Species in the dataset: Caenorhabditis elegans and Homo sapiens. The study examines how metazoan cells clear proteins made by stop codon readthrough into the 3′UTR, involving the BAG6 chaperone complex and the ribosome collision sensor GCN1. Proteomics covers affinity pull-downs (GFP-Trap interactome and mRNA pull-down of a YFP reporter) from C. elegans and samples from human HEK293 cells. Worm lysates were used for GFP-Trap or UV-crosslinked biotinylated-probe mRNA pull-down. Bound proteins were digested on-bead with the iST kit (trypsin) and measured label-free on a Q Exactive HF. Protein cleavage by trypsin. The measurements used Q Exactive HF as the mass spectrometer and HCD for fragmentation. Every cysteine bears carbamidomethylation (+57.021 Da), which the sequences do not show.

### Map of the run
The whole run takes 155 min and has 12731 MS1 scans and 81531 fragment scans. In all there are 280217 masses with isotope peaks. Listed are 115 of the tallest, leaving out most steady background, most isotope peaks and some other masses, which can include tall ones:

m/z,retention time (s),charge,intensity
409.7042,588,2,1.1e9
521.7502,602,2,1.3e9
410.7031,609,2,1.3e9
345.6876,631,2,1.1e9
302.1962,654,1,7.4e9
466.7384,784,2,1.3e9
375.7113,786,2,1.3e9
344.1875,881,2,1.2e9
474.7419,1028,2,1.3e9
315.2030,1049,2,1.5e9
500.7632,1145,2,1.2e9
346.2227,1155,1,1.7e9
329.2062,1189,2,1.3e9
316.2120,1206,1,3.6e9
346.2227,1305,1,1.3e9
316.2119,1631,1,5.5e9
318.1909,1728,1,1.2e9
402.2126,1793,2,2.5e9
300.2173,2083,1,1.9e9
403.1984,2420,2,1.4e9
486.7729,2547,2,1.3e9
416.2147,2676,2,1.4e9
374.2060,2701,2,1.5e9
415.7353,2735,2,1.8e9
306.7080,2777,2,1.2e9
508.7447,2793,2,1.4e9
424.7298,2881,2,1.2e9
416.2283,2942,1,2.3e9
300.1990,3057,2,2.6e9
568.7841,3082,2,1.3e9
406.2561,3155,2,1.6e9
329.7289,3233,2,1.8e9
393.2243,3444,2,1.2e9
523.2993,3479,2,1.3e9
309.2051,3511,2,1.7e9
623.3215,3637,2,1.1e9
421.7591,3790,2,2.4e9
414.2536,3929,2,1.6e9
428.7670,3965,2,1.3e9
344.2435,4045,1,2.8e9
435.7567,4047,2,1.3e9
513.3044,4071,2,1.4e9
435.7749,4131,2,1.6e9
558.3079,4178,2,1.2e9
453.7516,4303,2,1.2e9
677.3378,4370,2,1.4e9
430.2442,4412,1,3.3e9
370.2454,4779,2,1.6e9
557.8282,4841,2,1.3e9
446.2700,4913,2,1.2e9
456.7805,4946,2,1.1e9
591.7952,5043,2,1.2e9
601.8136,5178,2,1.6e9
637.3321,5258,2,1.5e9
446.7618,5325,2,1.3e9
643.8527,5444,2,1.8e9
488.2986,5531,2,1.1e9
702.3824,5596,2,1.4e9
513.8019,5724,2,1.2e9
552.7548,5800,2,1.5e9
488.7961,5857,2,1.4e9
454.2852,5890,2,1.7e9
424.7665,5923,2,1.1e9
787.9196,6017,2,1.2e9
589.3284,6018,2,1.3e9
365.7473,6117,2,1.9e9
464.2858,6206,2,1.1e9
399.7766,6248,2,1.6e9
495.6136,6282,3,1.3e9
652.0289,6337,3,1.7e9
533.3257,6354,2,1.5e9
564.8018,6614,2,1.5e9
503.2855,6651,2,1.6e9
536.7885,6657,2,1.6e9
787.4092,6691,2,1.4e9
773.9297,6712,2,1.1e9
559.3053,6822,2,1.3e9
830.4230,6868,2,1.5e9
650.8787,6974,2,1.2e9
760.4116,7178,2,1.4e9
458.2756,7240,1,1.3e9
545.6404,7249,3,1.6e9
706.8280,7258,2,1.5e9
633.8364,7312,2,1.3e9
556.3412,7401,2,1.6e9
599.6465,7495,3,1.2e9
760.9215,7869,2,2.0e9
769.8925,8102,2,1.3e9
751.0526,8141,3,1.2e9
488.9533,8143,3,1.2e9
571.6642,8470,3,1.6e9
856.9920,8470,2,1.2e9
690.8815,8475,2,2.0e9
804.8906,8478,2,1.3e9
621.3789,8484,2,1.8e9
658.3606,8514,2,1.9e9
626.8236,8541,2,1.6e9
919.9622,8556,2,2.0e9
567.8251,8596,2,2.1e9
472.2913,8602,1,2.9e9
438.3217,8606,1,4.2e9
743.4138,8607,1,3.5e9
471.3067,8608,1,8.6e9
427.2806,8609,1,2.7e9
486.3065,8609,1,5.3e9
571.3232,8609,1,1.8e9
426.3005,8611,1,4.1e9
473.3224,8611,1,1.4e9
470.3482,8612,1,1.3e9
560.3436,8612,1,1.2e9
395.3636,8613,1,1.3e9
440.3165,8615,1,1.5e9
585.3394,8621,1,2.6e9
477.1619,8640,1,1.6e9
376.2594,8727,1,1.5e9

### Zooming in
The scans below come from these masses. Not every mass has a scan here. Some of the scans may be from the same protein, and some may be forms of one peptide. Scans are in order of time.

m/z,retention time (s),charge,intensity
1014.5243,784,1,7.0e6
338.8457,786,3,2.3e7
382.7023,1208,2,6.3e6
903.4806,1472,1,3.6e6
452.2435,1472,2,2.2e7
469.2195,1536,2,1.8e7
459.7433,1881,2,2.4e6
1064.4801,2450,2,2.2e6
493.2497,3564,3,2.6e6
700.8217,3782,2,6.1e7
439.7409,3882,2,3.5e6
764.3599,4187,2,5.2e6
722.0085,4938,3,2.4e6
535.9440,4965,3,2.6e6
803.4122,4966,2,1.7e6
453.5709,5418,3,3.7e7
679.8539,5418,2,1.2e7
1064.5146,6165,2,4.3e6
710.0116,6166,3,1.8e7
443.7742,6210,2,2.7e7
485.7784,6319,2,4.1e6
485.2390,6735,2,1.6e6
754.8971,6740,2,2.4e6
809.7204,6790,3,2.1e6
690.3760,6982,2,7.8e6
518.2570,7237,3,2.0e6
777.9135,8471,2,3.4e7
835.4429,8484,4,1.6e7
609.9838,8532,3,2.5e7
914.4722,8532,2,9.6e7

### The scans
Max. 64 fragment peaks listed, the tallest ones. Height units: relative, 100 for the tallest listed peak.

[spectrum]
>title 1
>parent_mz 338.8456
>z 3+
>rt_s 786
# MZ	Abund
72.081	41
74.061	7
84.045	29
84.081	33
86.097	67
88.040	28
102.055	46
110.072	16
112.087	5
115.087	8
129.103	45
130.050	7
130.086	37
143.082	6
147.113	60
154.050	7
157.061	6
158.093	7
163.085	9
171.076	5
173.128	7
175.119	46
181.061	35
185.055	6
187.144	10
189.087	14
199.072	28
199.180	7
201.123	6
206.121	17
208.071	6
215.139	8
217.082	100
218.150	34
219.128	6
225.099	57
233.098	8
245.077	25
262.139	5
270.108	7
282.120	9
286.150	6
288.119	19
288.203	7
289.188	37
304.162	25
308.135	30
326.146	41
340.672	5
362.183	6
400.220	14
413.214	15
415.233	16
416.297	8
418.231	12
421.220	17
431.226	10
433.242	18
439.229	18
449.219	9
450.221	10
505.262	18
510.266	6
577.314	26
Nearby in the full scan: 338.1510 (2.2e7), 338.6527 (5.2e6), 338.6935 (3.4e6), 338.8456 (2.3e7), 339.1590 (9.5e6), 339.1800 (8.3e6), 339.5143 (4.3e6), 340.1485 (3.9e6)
Peak labels:
147.113 → y1
74.061 → y1^2+
218.150 → y2
289.188 → y3
418.231 → y4
505.262 → y5
225.099 → b2
326.146 → b3
439.229 → b4
510.266 → b5
129.103 → y1-H2O
130.086 → y1-NH3
201.123 → y2-NH3
400.220 → y4-H2O
308.135 → b3-H2O
421.220 → b4-H2O
270.108 → int. ASE-H2O
288.119 → int. ASE
84.045 → imm E-H2O
84.081 → imm K-NH3
86.097 → imm L/I
102.055 → imm E
110.072 → imm H
Likeliest peptide: SHTLASEAAK 99%
Source protein: Probable 3-ketoacyl-CoA thiolase (hadb-1, P34255)

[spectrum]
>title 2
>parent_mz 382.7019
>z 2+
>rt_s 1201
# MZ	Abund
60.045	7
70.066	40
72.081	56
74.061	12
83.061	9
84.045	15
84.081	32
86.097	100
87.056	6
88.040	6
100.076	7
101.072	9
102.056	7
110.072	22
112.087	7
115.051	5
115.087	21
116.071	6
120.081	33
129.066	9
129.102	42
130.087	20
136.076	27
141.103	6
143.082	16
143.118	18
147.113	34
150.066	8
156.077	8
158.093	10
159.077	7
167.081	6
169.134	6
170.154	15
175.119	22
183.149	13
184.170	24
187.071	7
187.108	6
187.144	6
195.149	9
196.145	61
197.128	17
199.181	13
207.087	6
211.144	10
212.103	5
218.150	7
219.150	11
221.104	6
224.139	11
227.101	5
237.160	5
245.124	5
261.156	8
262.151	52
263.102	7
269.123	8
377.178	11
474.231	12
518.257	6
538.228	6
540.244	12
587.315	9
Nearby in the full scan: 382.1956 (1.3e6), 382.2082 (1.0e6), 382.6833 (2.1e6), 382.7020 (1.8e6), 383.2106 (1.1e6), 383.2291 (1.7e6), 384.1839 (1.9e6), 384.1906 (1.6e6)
Peak labels:
147.113 → y1
261.156 → y2
518.257 → y5
129.102 → y1-H2O
130.087 → y1-NH3
219.150 → a2
72.081 → imm V
84.081 → imm K-NH3
87.056 → imm N
88.040 → imm D
120.081 → imm F
Likeliest peptide: VFDAANK 90%
Source protein: UMP-CMP kinase 2 (F40F8.1, Q20230)

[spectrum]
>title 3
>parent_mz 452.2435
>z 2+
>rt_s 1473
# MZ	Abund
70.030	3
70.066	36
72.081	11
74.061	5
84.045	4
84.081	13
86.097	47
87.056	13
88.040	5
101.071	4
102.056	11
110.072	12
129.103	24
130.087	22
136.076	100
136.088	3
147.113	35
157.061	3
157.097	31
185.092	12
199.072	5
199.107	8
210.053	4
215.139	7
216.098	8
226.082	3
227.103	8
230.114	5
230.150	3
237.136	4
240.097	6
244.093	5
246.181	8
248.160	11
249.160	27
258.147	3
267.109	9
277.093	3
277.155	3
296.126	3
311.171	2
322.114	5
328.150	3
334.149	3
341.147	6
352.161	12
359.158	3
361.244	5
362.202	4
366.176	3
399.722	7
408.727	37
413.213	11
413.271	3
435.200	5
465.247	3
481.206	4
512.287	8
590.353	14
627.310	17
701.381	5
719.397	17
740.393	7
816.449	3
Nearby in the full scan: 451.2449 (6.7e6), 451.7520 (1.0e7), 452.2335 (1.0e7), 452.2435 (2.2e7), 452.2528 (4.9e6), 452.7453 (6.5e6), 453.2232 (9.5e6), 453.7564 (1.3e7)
Peak labels:
147.113 → y1
248.160 → y2
361.244 → y3
590.353 → y5
719.397 → y6
816.449 → y7
408.727 → y7^2+
185.092 → b2
129.103 → y1-H2O
130.087 → y1-NH3
230.150 → y2-H2O
701.381 → y6-H2O
399.722 → y7-H2O^2+
296.126 → b3-H2O
157.097 → a2
199.107 → int. PE-CO
215.139 → int. LT
227.103 → int. PE
230.114 → int. TQ
328.150 → int. PET
341.147 → int. ETQ-H2O
359.158 → int. ETQ
70.066 → imm P
74.061 → imm T
84.045 → imm E-H2O
84.081 → imm K-NH3
86.097 → imm L/I
101.071 → imm Q
102.056 → imm E
Likeliest peptide: SPETQLTK 99%
Source protein: Eukaryotic translation initiation factor 2 subunit 2 (eif-2beta, Q21230)
Likely interfering peptide: YLDVHEK (2+, m/z 452.23): b2 277.155, y3 413.213, y4 512.287, y5 627.310, y6 740.393

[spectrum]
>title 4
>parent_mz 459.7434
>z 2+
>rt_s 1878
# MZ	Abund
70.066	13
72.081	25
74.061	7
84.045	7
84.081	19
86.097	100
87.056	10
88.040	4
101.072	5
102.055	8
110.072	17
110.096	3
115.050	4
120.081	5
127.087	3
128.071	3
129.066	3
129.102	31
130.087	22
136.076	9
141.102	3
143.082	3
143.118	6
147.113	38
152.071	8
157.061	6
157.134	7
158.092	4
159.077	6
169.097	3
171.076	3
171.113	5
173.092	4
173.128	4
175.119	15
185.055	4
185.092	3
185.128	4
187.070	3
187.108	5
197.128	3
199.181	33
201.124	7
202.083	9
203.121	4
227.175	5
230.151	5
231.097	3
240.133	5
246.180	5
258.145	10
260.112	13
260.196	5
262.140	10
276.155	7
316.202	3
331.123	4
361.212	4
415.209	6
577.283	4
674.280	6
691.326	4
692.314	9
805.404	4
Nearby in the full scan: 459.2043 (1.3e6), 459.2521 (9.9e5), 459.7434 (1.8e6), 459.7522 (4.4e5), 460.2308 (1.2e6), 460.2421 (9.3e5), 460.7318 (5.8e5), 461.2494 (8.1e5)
Peak labels:
147.113 → y1
276.155 → y2
577.283 → y5
692.314 → y6
227.175 → b2
129.102 → y1-H2O
130.087 → y1-NH3
258.145 → y2-H2O
199.181 → a2
74.061 → imm T
84.045 → imm E-H2O
84.081 → imm K-NH3
86.097 → imm L/I
88.040 → imm D
102.055 → imm E
Likeliest peptide: ILDATEEK 80%
Source protein: Chitin synthase chs-1 (chs-1, G5ECD6), if the peptide is right

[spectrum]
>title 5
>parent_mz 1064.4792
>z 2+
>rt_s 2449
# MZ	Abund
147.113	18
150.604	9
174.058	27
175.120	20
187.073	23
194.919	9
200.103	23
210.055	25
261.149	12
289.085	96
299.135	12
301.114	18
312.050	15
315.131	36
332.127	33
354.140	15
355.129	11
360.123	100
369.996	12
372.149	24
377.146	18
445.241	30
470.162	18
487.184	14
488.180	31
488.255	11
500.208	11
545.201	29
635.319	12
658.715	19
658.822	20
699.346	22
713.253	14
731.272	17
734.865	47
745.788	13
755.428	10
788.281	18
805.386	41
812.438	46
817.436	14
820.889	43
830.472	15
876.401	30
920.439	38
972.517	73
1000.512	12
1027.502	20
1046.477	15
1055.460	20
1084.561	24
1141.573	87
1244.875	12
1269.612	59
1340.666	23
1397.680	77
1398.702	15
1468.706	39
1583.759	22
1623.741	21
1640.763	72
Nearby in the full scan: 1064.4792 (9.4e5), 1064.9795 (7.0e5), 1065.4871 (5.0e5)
Peak labels:
147.113 → y1
445.241 → y4
812.438 → y8
1084.561 → y11
1141.573 → y12
635.319 → y13^2+
1340.666 → y14
1397.680 → y15
699.346 → y15^2+
734.865 → y16^2+
1583.759 → y17
1640.763 → y18
820.889 → y18^2+
920.439 → y20^2+
174.058 → b1
289.085 → b2
360.123 → b3
488.180 → b4
545.201 → b5
731.272 → b7
788.281 → b8
1623.741 → y18-NH3
876.401 → y19-NH3^2+
713.253 → b7-H2O
332.127 → a3
1055.460 → parent-H2O^2+
187.073 → int. DA
200.103 → int. AQ
299.135 → int. PSN
301.114 → int. QGD
315.131 → int. DAQ
372.149 → int. DAQG
Likeliest peptide: [Acetyl]-MDAQGDAGAQGGSQGGPRPSNK 99%
Source protein: Synaptobrevin-1 (snb-1, O02495)

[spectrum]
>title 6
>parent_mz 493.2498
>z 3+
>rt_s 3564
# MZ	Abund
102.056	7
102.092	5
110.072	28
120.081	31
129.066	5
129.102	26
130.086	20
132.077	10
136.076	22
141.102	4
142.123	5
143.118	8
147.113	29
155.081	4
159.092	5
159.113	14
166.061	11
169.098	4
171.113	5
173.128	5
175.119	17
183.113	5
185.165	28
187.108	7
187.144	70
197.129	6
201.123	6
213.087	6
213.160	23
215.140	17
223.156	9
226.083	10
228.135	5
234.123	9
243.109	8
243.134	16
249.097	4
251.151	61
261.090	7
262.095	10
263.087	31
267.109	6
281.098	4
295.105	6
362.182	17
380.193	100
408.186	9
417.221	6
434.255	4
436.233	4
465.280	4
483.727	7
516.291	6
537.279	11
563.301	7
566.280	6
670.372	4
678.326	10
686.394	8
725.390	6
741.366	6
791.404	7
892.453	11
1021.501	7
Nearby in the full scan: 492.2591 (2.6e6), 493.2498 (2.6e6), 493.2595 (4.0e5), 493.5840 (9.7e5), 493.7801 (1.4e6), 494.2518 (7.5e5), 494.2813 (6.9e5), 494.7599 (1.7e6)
Peak labels:
147.113 → y1
434.255 → y3
563.301 → y4
678.326 → y5
791.404 → y6
892.453 → y7
1021.501 → y8
215.140 → b2
129.102 → y1-H2O
130.086 → y1-NH3
566.280 → y9-H2O^2+
197.129 → b2-H2O
187.144 → a2
102.056 → imm E
Likeliest peptide: TINQETLDEMRK 99%
Source protein: RNA polymerase I associated factor, A49-like protein (rpoa-49, Q95X83)

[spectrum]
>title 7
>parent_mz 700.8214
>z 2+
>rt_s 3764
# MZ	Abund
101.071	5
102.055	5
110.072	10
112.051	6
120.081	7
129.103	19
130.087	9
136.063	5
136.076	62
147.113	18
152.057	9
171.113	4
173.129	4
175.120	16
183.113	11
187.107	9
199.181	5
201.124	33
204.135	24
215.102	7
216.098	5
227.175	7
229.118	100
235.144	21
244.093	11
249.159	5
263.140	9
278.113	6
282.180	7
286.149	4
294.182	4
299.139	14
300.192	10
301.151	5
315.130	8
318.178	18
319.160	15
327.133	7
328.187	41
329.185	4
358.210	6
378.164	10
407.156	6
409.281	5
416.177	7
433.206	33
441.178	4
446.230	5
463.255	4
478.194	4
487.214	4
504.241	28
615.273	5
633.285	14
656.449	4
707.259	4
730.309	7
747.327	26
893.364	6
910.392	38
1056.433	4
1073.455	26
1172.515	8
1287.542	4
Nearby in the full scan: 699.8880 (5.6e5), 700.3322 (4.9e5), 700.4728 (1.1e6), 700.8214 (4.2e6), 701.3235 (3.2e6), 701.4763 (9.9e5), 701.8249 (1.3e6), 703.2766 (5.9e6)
Peak labels:
147.113 → y1
204.135 → y2
319.160 → y3
433.206 → y4
504.241 → y5
633.285 → y6
747.327 → y7
910.392 → y8
1073.455 → y9
1172.515 → y10
1287.542 → y11
229.118 → b2
328.187 → b3
129.103 → y1-H2O
130.087 → y1-NH3
187.107 → y2-NH3
301.151 → y3-H2O
416.177 → y4-NH3
487.214 → y5-NH3
615.273 → y6-H2O
893.364 → y8-NH3
1056.433 → y9-NH3
201.124 → a2
300.192 → a3
215.102 → int. DV
216.098 → int. NE-CO
235.144 → int. VY-CO
244.093 → int. NE
263.140 → int. VY
278.113 → int. YN
299.139 → int. YY-CO
315.130 → int. NEA
327.133 → int. YY
378.164 → int. DVY
407.156 → int. YNE
441.178 → int. YYN
478.194 → int. YNEA
102.055 → imm E
136.076 → imm Y
Likeliest peptide: IDVYYNEANN[Deamidated]GK 80%; IDVYYNEAN[Deamidated]NGK 20%
The peaks do not settle the modification site.
Source protein: Tubulin beta-2 chain (tbb-2, P52275)

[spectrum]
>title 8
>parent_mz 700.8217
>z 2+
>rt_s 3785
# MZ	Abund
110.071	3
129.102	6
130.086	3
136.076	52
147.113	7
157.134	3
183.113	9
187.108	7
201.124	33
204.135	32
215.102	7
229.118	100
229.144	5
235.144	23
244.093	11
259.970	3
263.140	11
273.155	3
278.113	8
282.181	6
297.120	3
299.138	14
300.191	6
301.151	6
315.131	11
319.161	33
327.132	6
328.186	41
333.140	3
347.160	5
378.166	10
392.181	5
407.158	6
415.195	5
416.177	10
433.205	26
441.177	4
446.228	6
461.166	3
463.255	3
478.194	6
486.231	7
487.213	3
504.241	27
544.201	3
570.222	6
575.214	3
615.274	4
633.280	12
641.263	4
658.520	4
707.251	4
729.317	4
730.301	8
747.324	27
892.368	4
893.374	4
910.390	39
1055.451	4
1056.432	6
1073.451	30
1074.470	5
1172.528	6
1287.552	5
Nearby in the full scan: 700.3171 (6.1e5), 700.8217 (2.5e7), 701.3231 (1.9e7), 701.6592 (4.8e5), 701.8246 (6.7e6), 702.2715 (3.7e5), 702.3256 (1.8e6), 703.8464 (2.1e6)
Peak labels:
147.113 → y1
204.135 → y2
319.161 → y3
433.205 → y4
504.241 → y5
633.280 → y6
747.324 → y7
910.390 → y8
1073.451 → y9
1172.528 → y10
1287.552 → y11
229.118 → b2
328.186 → b3
129.102 → y1-H2O
130.086 → y1-NH3
187.108 → y2-NH3
301.151 → y3-H2O
415.195 → y4-H2O
416.177 → y4-NH3
487.213 → y5-NH3
615.274 → y6-H2O
729.317 → y7-H2O
730.301 → y7-NH3
1055.451 → y9-H2O
1056.432 → y9-NH3
201.124 → a2
300.191 → a3
215.102 → int. DV
235.144 → int. VY-CO
244.093 → int. NE
263.140 → int. VY
278.113 → int. YN
297.120 → int. NEA-H2O
299.138 → int. YY-CO
315.131 → int. NEA
327.132 → int. YY
378.166 → int. DVY
407.158 → int. YNE
441.177 → int. YYN
478.194 → int. YNEA
570.222 → int. YYNE
136.076 → imm Y
Likeliest peptide: IDVYYNEANN[Deamidated]GK 99%
Source protein: Tubulin beta-2 chain (tbb-2, P52275)

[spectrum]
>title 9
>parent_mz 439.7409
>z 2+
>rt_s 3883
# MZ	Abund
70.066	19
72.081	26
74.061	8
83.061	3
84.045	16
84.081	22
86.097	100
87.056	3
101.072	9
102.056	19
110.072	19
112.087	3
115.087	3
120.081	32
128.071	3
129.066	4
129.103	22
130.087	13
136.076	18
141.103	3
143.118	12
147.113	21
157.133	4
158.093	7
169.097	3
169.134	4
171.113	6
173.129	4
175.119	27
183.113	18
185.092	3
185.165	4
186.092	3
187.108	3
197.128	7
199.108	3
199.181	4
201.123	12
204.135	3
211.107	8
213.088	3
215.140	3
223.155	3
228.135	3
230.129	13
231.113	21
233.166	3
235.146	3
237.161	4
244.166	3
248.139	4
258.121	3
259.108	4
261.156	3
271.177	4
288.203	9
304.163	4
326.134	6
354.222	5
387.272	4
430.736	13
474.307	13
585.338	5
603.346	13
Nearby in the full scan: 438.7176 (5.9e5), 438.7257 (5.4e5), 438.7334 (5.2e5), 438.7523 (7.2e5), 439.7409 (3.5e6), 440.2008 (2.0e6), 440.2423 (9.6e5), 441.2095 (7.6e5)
Peak labels:
175.119 → y1
288.203 → y2
387.272 → y3
474.307 → y4
603.346 → y5
158.093 → y1-NH3
271.177 → y2-NH3
585.338 → y5-H2O
258.121 → b2-H2O
259.108 → b2-NH3
101.072 → a1
248.139 → a2
430.736 → parent-H2O^2+
169.097 → int. SV-H2O
187.108 → int. SV
72.081 → imm V
84.045 → imm E-H2O
86.097 → imm L/I
102.056 → imm E
112.087 → imm R-NH3
120.081 → imm F
Likeliest peptide: QFESVLR 99%
Source protein: Eukaryotic translation initiation factor 2 subunit 2 (eif-2beta, Q21230)

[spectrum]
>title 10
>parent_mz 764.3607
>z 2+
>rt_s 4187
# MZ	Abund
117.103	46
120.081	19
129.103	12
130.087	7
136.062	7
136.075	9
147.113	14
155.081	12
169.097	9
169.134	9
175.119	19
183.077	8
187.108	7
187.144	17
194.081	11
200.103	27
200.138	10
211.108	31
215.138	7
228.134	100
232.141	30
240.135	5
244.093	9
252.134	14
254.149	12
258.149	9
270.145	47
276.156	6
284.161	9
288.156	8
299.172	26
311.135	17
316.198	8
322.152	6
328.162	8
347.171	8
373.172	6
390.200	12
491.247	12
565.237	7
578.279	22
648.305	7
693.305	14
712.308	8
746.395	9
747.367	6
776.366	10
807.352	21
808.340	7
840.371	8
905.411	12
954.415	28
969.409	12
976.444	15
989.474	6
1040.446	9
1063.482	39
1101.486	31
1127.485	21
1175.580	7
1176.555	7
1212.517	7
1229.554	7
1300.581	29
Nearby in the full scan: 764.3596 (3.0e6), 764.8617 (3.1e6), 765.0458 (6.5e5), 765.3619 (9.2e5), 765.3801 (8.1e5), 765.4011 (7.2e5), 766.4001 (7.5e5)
Peak labels:
147.113 → y1
276.156 → y2
390.200 → y3
491.247 → y4
578.279 → y5
693.305 → y6
807.352 → y7
954.415 → y8
1101.486 → y9
1229.554 → y10
1300.581 → y11
228.134 → b2
299.172 → b3
129.103 → y1-H2O
130.087 → y1-NH3
258.149 → y2-H2O
373.172 → y3-NH3
1212.517 → y10-NH3
211.108 → b2-NH3
200.138 → a2
200.103 → int. QA
244.093 → int. NE
328.162 → int. QAQ
347.171 → int. AQF
120.081 → imm F
Likeliest peptide: VQAQFFNDSTNEK 99%
Source protein: RNA polymerase I associated factor, A49-like protein (rpoa-49, Q95X83)

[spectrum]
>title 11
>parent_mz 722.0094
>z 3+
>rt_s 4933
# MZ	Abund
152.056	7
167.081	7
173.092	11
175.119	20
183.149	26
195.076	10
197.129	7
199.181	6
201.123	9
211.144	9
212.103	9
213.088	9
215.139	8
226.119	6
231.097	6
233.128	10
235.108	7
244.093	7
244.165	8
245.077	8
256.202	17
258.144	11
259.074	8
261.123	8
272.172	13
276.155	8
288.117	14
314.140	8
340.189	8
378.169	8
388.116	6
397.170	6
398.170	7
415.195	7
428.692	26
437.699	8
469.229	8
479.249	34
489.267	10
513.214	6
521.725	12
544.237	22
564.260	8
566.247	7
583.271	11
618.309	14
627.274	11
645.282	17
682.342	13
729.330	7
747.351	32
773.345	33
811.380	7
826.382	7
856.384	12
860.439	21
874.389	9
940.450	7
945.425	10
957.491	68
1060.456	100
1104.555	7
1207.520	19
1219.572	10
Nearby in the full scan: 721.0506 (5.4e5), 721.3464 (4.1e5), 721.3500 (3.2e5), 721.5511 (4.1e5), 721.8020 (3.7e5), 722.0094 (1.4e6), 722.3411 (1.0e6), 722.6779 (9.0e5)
Peak labels:
276.155 → y2
489.267 → y4
618.309 → y5
747.351 → y6
860.439 → y7
957.491 → y8
479.249 → y8^2+
1104.555 → y9
1219.572 → y10
415.195 → b3
544.237 → b4
645.282 → b5
773.345 → b6
874.389 → b7
437.699 → b7^2+
945.425 → b8
1060.456 → b9
1207.520 → b10
258.144 → y2-H2O
940.450 → y8-NH3
398.170 → b3-NH3
627.274 → b5-H2O
314.140 → b5-H2O^2+
378.169 → b6-H2O^2+
856.384 → b7-H2O
428.692 → b7-H2O^2+
521.725 → b9-H2O^2+
173.092 → int. TA
183.149 → int. PI-CO
211.144 → int. PI
213.088 → int. ET-H2O
231.097 → int. ET
244.093 → int. EN
288.117 → int. TAD
340.189 → int. PIE
469.229 → int. PIEE
583.271 → int. PIEEN
682.342 → int. PIEENV
Likeliest peptide: REEETQTADFPIEENVEK 99%
Source protein: Chitin synthase chs-1 (chs-1, G5ECD6)

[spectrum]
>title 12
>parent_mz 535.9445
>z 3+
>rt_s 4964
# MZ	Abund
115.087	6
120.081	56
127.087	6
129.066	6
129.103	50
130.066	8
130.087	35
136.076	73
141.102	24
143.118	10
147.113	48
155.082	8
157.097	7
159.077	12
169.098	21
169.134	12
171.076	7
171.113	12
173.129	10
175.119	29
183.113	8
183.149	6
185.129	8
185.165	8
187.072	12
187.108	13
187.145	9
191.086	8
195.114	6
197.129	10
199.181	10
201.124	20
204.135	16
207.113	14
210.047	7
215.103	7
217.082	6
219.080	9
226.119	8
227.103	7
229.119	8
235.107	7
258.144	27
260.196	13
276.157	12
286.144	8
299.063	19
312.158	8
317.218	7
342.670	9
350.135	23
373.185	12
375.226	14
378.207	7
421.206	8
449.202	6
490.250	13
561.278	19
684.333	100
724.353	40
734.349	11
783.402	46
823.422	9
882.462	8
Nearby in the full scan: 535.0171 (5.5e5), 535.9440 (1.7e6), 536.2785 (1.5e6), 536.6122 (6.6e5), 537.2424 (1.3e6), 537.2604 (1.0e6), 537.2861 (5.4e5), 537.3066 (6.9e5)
Peak labels:
147.113 → y1
276.157 → y2
375.226 → y3
490.250 → y4
724.353 → y6
823.422 → y7
217.082 → b2
373.185 → b3
684.333 → b6
342.670 → b6^2+
783.402 → b7
882.462 → b8
129.103 → y1-H2O
130.087 → y1-NH3
258.144 → y2-H2O
130.066 → y2-NH3^2+
159.077 → int. AD-CO
169.134 → int. PV-CO
187.072 → int. AD
187.108 → int. VD-CO
197.129 → int. PV
201.124 → int. VE-CO
207.113 → int. YA-CO
215.103 → int. VD
229.119 → int. VE
235.107 → int. YA
312.158 → int. PVD
350.135 → int. YAD
449.202 → int. VYAD
136.076 → imm Y
Likeliest peptide: SERPVDVVYADVEK 99%
Source protein: UMP-CMP kinase 2 (F40F8.1, Q20230)

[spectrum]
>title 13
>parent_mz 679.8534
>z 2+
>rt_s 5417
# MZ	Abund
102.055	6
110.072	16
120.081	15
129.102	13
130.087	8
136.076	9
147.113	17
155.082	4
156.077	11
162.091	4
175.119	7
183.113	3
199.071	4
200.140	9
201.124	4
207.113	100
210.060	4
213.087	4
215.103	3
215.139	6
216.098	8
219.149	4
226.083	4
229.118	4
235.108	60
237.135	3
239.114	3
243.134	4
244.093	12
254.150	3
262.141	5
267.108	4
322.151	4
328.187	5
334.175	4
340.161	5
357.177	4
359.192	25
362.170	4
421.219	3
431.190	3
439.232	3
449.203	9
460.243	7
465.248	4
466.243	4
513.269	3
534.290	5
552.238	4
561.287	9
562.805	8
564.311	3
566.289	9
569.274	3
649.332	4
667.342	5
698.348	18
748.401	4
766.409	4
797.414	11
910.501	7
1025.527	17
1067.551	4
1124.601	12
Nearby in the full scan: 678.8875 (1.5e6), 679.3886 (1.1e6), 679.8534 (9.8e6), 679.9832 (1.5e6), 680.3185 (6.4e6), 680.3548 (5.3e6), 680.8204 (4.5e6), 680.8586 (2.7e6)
Peak labels:
147.113 → y1
262.141 → y2
359.192 → y3
460.243 → y4
561.287 → y5
698.348 → y6
797.414 → y7
910.501 → y8
1025.527 → y9
513.269 → y9^2+
1124.601 → y10
562.805 → y10^2+
235.108 → b2
334.175 → b3
449.203 → b4
129.102 → y1-H2O
130.087 → y1-NH3
431.190 → b4-H2O
207.113 → a2
201.124 → int. DL-CO
213.087 → int. PD
215.103 → int. VD
229.118 → int. DL
237.135 → int. VH
239.114 → int. HT
322.151 → int. HTT-H2O
328.187 → int. VDL
340.161 → int. HTT
362.170 → int. FVD
439.232 → int. VHTT
465.248 → int. DLVH
110.072 → imm H
120.081 → imm F
Likeliest peptide: SFVDLVHTTPDK 99%
Source protein: Altered inheritance of mitochondria protein 36, mitochondrial (C30H6.9, Q9XVR5)

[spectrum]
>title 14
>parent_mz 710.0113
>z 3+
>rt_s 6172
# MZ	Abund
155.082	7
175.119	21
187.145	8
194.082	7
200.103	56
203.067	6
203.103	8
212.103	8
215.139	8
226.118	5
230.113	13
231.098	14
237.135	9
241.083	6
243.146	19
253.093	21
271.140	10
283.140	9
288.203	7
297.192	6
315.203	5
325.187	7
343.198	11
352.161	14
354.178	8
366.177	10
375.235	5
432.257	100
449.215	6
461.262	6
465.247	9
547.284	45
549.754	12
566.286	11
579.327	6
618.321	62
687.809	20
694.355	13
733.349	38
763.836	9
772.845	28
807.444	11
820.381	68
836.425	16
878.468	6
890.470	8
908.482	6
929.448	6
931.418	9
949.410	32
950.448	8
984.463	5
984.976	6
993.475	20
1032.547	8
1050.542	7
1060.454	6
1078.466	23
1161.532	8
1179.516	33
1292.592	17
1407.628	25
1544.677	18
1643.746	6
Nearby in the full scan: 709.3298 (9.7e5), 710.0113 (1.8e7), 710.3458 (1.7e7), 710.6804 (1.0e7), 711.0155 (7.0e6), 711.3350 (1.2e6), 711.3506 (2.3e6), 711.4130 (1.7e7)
Peak labels:
175.119 → y1
288.203 → y2
375.235 → y3
432.257 → y4
547.284 → y5
618.321 → y6
733.349 → y7
820.381 → y8
1078.466 → y10
1179.516 → y11
1292.592 → y12
1407.628 → y13
1544.677 → y14
772.845 → y14^2+
1643.746 → y15
929.448 → y17^2+
993.475 → y19^2+
200.103 → b3
271.140 → b4
836.425 → b9
931.418 → y9-H2O
1060.454 → y10-H2O
763.836 → y14-H2O^2+
984.463 → y19-H2O^2+
354.178 → b5-H2O
1032.547 → b11-H2O
243.146 → a4
187.145 → int. TI-CO
203.067 → int. SD
203.103 → int. TE-CO
212.103 → int. GAT-H2O
215.139 → int. TI
230.113 → int. GAT
231.098 → int. TE
237.135 → int. VH
253.093 → int. HD
343.198 → int. GATI
352.161 → int. VHD
366.177 → int. HDI
465.247 → int. IVHD
Likeliest peptide: AAGATIVHDITEESDADGSIR 99%
Source protein: 4-hydroxyphenylpyruvate dioxygenase (hpd-1, Q22633)

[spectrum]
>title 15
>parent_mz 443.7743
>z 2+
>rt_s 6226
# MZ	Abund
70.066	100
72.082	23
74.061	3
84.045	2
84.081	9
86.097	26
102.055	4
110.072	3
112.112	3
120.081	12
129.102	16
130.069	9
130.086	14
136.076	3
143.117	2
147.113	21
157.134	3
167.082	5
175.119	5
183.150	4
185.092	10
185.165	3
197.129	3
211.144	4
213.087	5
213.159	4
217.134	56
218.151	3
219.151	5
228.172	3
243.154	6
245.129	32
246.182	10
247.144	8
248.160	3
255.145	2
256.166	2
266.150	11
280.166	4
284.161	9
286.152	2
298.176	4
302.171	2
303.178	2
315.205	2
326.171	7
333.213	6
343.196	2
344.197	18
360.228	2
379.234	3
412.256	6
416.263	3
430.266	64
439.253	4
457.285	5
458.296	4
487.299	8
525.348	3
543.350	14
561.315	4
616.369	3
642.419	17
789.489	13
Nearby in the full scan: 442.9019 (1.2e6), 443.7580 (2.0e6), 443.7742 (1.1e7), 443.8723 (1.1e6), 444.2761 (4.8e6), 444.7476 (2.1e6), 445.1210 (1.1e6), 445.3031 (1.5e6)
Peak labels:
147.113 → y1
246.182 → y2
333.213 → y3
430.266 → y4
543.350 → y5
642.419 → y6
789.489 → y7
245.129 → b2
344.197 → b3
457.285 → b4
129.102 → y1-H2O
130.086 → y1-NH3
228.172 → y2-H2O
315.205 → y3-H2O
412.256 → y4-H2O
217.134 → a2
167.082 → int. PS-H2O
183.150 → int. LP-CO
185.092 → int. PS
185.165 → int. VL-CO
211.144 → int. LP
213.159 → int. VL
219.151 → int. FV-CO
247.144 → int. FV
266.150 → int. PSV-H2O
280.166 → int. LPS-H2O
284.161 → int. PSV
298.176 → int. LPS
360.228 → int. FVL
70.066 → imm P
72.082 → imm V
84.081 → imm K-NH3
86.097 → imm L/I
120.081 → imm F
Likeliest peptide: PFVLPSVK 99%
Source protein: Aspartate aminotransferase (got-2.2, Q17994)

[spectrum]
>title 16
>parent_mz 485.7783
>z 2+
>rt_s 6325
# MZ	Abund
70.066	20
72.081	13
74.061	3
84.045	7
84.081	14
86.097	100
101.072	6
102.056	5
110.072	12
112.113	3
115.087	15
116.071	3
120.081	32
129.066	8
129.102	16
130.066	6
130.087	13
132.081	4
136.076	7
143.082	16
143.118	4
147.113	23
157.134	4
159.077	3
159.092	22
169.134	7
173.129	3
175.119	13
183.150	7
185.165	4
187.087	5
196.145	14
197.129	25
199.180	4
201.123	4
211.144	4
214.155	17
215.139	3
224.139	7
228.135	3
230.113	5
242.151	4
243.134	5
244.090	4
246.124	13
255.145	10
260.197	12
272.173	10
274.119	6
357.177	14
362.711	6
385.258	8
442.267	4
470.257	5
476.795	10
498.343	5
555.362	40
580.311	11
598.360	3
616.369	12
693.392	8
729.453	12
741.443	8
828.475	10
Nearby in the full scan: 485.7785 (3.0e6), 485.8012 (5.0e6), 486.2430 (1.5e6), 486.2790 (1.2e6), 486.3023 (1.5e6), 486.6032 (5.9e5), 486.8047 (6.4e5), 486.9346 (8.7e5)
Peak labels:
175.119 → y1
272.173 → y2
385.258 → y3
498.343 → y4
555.362 → y5
741.443 → y6
828.475 → y7
143.082 → b2
230.113 → b3
255.145 → y2-NH3
362.711 → y6-NH3^2+
115.087 → a2
159.077 → int. AS
183.150 → int. LP-CO
211.144 → int. LP
246.124 → int. SW-CO
274.119 → int. SW
70.066 → imm P
86.097 → imm L/I
159.092 → imm W
Likeliest peptide: AASWGLLPR 99%
Source protein: Dihydroorotate dehydrogenase (quinone), mitochondrial (dhod-1, O01815)

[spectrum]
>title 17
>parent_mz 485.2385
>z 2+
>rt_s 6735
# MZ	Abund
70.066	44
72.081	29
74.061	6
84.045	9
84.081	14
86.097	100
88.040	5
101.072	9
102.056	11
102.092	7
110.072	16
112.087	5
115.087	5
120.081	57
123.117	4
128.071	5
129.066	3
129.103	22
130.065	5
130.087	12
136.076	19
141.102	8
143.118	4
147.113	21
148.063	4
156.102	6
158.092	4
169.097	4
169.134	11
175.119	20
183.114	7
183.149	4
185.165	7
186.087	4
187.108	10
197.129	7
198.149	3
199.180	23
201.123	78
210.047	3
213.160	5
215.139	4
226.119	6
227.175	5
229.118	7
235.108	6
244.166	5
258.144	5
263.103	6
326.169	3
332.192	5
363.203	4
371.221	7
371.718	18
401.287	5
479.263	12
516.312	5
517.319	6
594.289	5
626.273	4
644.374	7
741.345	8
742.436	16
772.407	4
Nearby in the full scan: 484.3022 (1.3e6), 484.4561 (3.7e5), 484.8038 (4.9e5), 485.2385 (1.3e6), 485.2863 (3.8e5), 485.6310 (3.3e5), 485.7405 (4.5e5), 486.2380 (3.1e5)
Peak labels:
147.113 → y1
332.192 → y3
479.263 → y4
594.289 → y5
229.118 → b2
129.103 → y1-H2O
130.087 → y1-NH3
258.144 → y2-NH3
88.040 → a1
201.123 → a2
158.092 → int. GQ-CO
186.087 → int. GQ
235.108 → int. FD-CO
263.103 → int. FD
84.045 → imm Q-NH3
84.081 → imm K-NH3
86.097 → imm L/I
101.072 → imm Q
120.081 → imm F
Likeliest peptide: DIFDFGQK 80%
Source protein: TCTP domain-containing protein (CELE_F29C6.1, G5ECA2), if the peptide is right

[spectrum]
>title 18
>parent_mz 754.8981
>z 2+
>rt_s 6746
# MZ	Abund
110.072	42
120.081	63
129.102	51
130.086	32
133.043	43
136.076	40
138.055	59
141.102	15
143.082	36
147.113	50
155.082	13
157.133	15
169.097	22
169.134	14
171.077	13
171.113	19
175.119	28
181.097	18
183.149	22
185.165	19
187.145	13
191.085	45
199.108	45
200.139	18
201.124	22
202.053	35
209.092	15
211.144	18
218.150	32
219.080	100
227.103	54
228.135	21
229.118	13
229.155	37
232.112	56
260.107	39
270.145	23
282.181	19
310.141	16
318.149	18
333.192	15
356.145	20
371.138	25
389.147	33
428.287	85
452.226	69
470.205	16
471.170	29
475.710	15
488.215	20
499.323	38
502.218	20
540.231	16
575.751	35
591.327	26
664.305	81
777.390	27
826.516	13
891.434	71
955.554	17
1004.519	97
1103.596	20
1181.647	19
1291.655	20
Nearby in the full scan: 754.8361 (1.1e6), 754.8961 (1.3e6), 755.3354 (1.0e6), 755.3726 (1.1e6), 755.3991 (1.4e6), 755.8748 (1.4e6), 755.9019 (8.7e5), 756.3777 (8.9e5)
Peak labels:
147.113 → y1
218.150 → y2
428.287 → y4
499.323 → y5
826.516 → y8
955.554 → y9
1181.647 → y11
591.327 → y11^2+
227.103 → b2
1291.655 → b12
129.102 → y1-H2O
130.086 → y1-NH3
200.139 → y2-H2O
201.124 → y2-NH3
209.092 → b2-H2O
310.141 → b3-H2O
199.108 → a2
282.181 → int. APL
356.145 → int. PEE
471.170 → int. PEED
Likeliest peptide: EPTPEEDLVAPLAK 99%
Source protein: Tr-type G domain-containing protein (erfa-3, O45622)

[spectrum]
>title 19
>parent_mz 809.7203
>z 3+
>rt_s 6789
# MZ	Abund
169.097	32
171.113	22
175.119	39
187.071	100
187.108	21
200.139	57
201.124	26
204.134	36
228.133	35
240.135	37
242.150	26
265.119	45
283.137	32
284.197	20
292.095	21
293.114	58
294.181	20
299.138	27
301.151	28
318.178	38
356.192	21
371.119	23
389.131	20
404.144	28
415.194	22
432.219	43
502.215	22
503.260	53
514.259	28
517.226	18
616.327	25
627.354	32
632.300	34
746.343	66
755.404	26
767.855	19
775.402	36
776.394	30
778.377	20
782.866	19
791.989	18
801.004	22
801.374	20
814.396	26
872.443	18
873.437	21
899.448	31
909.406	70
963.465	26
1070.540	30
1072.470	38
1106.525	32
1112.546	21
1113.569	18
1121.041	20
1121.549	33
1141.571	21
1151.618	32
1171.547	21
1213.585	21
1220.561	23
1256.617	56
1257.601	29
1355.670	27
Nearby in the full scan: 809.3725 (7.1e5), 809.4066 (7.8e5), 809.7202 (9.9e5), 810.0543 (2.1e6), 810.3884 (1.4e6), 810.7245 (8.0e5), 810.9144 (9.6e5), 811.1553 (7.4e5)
Peak labels:
204.134 → y2
318.178 → y3
432.219 → y4
503.260 → y5
632.300 → y6
746.343 → y7
909.406 → y8
1072.470 → y9
1171.547 → y10
778.377 → y13^2+
899.448 → y15^2+
963.465 → y16^2+
1121.041 → y19^2+
187.071 → b2
389.131 → b4
502.215 → b5
1141.571 → b10
1256.617 → b11
1355.670 → b12
187.108 → y2-NH3
301.151 → y3-NH3
415.194 → y4-NH3
371.119 → b4-H2O
242.150 → int. LQ
514.259 → int. ERID
1121.549 → y19^2+ M+1
Likeliest peptide: GESDLQLERIDVYYNEANNGK 99%
Source protein: a variant or close relative of Tubulin beta-2 chain (tbb-2, P52275)

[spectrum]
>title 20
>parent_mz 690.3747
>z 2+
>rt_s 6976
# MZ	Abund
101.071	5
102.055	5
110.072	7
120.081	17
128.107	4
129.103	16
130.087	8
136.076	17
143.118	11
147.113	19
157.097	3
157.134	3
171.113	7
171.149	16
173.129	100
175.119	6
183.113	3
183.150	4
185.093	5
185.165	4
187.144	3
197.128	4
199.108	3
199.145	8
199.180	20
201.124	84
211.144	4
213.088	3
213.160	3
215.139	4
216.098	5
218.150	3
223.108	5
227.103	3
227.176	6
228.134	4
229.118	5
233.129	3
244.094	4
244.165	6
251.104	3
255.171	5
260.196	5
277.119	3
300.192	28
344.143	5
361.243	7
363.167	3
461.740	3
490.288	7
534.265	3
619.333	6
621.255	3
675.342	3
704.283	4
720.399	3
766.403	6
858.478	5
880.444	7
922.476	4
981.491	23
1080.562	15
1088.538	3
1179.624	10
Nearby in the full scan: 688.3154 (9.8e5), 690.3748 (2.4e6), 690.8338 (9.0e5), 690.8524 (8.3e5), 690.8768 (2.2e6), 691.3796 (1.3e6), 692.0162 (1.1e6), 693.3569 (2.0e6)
Peak labels:
147.113 → y1
260.196 → y2
361.243 → y3
490.288 → y4
619.333 → y5
766.403 → y6
880.444 → y7
981.491 → y8
1080.562 → y9
1179.624 → y10
201.124 → b2
300.192 → b3
129.103 → y1-H2O
130.087 → y1-NH3
183.113 → b2-H2O
173.129 → a2
171.149 → int. VV-CO
185.165 → int. IV-CO
187.144 → int. TI-CO
197.128 → int. TI-H2O
199.145 → int. VV
213.160 → int. IV
215.139 → int. TI
216.098 → int. TN
277.119 → int. FE
363.167 → int. TNF
102.055 → imm E
120.081 → imm F
Likeliest peptide: SIVVTNFEETIK 99%
Source protein: 4-hydroxyphenylpyruvate dioxygenase (hpd-1, Q22633)

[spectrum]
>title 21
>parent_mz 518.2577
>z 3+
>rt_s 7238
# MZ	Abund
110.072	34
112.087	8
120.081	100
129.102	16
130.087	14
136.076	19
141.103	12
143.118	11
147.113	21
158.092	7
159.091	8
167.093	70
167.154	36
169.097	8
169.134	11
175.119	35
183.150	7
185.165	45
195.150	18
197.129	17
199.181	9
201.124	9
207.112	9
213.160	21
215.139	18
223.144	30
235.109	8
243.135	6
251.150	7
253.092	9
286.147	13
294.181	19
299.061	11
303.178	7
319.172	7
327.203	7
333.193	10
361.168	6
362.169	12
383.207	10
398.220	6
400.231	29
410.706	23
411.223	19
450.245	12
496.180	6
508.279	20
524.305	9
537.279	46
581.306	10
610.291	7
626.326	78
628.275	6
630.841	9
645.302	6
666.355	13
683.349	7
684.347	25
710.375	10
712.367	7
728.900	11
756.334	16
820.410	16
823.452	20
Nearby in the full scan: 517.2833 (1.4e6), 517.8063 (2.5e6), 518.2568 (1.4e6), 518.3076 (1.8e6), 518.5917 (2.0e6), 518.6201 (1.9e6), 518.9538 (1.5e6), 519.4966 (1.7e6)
Peak labels:
175.119 → y1
303.178 → y2
450.245 → y3
537.279 → y4
684.347 → y5
398.220 → b3
628.275 → b5
756.334 → b6
158.092 → y1-NH3
496.180 → int. HDDQ
110.072 → imm H
112.087 → imm R-NH3
120.081 → imm F
Likeliest peptide: LFHDDQLFSFQR 99%
Source protein: CAF1B/HIR1 beta-propeller domain-containing protein (chaf-2, Q95XL8)

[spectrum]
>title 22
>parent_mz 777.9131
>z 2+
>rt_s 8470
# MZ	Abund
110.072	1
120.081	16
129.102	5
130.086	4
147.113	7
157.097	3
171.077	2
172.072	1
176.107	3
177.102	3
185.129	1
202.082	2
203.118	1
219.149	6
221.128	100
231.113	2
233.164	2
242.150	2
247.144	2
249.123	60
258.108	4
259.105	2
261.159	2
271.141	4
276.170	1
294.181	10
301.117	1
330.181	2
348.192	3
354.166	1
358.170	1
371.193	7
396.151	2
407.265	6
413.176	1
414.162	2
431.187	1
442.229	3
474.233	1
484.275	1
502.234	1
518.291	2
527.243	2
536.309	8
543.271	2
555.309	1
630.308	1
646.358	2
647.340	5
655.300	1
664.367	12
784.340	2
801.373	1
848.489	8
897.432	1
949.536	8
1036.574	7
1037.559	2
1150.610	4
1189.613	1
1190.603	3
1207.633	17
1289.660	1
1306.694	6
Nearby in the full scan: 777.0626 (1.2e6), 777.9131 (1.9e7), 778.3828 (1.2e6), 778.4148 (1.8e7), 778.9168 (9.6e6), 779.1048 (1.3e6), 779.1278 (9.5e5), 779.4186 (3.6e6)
Peak labels:
147.113 → y1
294.181 → y2
407.265 → y3
536.309 → y4
664.367 → y5
848.489 → y7
949.536 → y8
1036.574 → y9
1150.610 → y10
1207.633 → y11
1306.694 → y12
249.123 → b2
348.192 → b3
129.102 → y1-H2O
130.086 → y1-NH3
276.170 → y2-H2O
646.358 → y5-H2O
647.340 → y5-NH3
1189.613 → y11-H2O
1190.603 → y11-NH3
231.113 → b2-H2O
330.181 → b3-H2O
502.234 → b5-NH3
221.128 → a2
157.097 → int. VG
172.072 → int. GN
185.129 → int. AI
202.082 → int. NS
219.149 → int. FV-CO
233.164 → int. LF-CO
242.150 → int. IQ
247.144 → int. FV
258.108 → int. QE
259.105 → int. GNS
261.159 → int. LF
271.141 → int. VGN
358.170 → int. VGNS
371.193 → int. IQE
442.229 → int. AIQE
484.275 → int. IQEL
120.081 → imm F
Likeliest peptide: TFVGNSTAIQELFK 99%
Source protein: Tubulin beta-2 chain (tbb-2, P52275) (or a close relative)

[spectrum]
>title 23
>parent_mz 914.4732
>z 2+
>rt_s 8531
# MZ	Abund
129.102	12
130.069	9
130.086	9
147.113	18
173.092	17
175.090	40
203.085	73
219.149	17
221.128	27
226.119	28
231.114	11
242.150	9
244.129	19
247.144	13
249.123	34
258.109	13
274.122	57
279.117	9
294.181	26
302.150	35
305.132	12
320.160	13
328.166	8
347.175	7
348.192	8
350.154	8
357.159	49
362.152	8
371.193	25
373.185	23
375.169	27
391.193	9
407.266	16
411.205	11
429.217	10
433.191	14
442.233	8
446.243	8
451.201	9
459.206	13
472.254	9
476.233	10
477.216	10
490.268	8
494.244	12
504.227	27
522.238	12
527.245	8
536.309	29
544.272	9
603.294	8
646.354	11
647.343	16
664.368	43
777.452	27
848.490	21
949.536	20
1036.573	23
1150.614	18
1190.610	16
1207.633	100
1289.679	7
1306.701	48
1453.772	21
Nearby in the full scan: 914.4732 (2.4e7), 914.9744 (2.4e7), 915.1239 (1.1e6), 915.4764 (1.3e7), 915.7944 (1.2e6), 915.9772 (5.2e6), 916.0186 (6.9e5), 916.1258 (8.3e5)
Against scan 22, the neutral mass is about 273.12 Da heavier. The peaks in common include that scan's y4, y5, y7, y8, y9, y10, y11 and y12. Moved by the same mass: scan 22's b2 to 522.238 (b5 here).
Peak labels:
147.113 → y1
294.181 → y2
407.266 → y3
536.309 → y4
664.368 → y5
777.452 → y6
848.490 → y7
949.536 → y8
1036.573 → y9
1150.614 → y10
1207.633 → y11
1306.701 → y12
1453.772 → y13
203.085 → b2
274.122 → b3
375.169 → b4
522.238 → b5
129.102 → y1-H2O
130.086 → y1-NH3
646.354 → y5-H2O
647.343 → y5-NH3
1190.610 → y11-NH3
1289.679 → y12-NH3
357.159 → b4-H2O
504.227 → b5-H2O
603.294 → b6-H2O
175.090 → a2
347.175 → a4
494.244 → a5
173.092 → int. AT
219.149 → int. FV-CO
221.128 → int. TF-CO
226.119 → int. AAT-H2O
231.114 → int. TF-H2O
242.150 → int. IQ
244.129 → int. AAT
247.144 → int. FV
249.123 → int. TF
258.109 → int. QE
302.150 → int. ATF-H2O
320.160 → int. ATF
348.192 → int. TFV
371.193 → int. IQE
442.233 → int. AIQE
Likeliest peptide: MAATFVGNSTAIQELFK 99%
Source protein: Tubulin beta-2 chain (tbb-2, P52275) (or a close relative)

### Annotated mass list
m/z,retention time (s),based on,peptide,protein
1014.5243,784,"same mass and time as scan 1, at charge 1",SHTLASEAAK,hadb-1
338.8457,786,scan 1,SHTLASEAAK,hadb-1
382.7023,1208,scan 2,VFDAANK,F40F8.1
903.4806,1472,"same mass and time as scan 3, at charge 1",SPETQLTK,eif-2beta
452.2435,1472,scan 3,SPETQLTK,eif-2beta
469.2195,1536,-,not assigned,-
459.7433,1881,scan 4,ILDATEEK (uncertain),"chs-1, if the peptide is right"
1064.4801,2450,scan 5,[Acetyl]-MDAQGDAGAQGGSQGGPRPSNK,snb-1
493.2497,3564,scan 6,TINQETLDEMRK,rpoa-49
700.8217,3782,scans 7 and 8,IDVYYNEANN[Deamidated]GK,tbb-2
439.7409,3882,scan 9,QFESVLR,eif-2beta
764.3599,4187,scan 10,VQAQFFNDSTNEK,rpoa-49
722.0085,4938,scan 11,REEETQTADFPIEENVEK,chs-1
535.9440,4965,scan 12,SERPVDVVYADVEK,F40F8.1
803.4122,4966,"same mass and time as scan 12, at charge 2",SERPVDVVYADVEK,F40F8.1
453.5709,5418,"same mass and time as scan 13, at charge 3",SFVDLVHTTPDK,C30H6.9
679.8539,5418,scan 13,SFVDLVHTTPDK,C30H6.9
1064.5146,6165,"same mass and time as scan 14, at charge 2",AAGATIVHDITEESDADGSIR,hpd-1
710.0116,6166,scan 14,AAGATIVHDITEESDADGSIR,hpd-1
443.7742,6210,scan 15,PFVLPSVK,got-2.2
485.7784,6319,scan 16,AASWGLLPR,dhod-1
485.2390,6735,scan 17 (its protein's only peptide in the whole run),DIFDFGQK (uncertain),"TCTP domain-containing protein (G5ECA2), if the peptide is right (rests on one peptide)"
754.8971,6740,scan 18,EPTPEEDLVAPLAK,erfa-3
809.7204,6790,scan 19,GESDLQLERIDVYYNEANNGK,a variant or close relative of tbb-2
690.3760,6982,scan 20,SIVVTNFEETIK,hpd-1
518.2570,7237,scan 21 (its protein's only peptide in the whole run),LFHDDQLFSFQR,chaf-2 (rests on one peptide)
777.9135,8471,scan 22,TFVGNSTAIQELFK,tbb-2 (or a close relative)
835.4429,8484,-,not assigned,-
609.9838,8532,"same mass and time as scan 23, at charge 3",MAATFVGNSTAIQELFK,tbb-2 (or a close relative)
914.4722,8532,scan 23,MAATFVGNSTAIQELFK,tbb-2 (or a close relative)

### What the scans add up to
- Scans 2 and 12: 2 peptides of UMP-CMP kinase 2 (F40F8.1, Q20230). These scans cover residues 170-190 of its 191 residues.
- Scans 3 and 9: 2 peptides of Eukaryotic translation initiation factor 2 subunit 2 (eif-2beta, Q21230). These scans cover residues 178-184 and 198-205 of its 250 residues.
- Scans 6 and 10: 2 peptides of RNA polymerase I associated factor, A49-like protein (rpoa-49, Q95X83). These scans cover residues 171-182 and 320-332 of its 432 residues.
- Scans 7, 8, 19, 22 and 23: 4 peptides of Tubulin beta-2 chain (tbb-2, P52275) or of its close relatives.
- Scans 14 and 20: 2 peptides of 4-hydroxyphenylpyruvate dioxygenase (hpd-1, Q22633). These scans cover residues 111-131 and 225-236 of its 393 residues.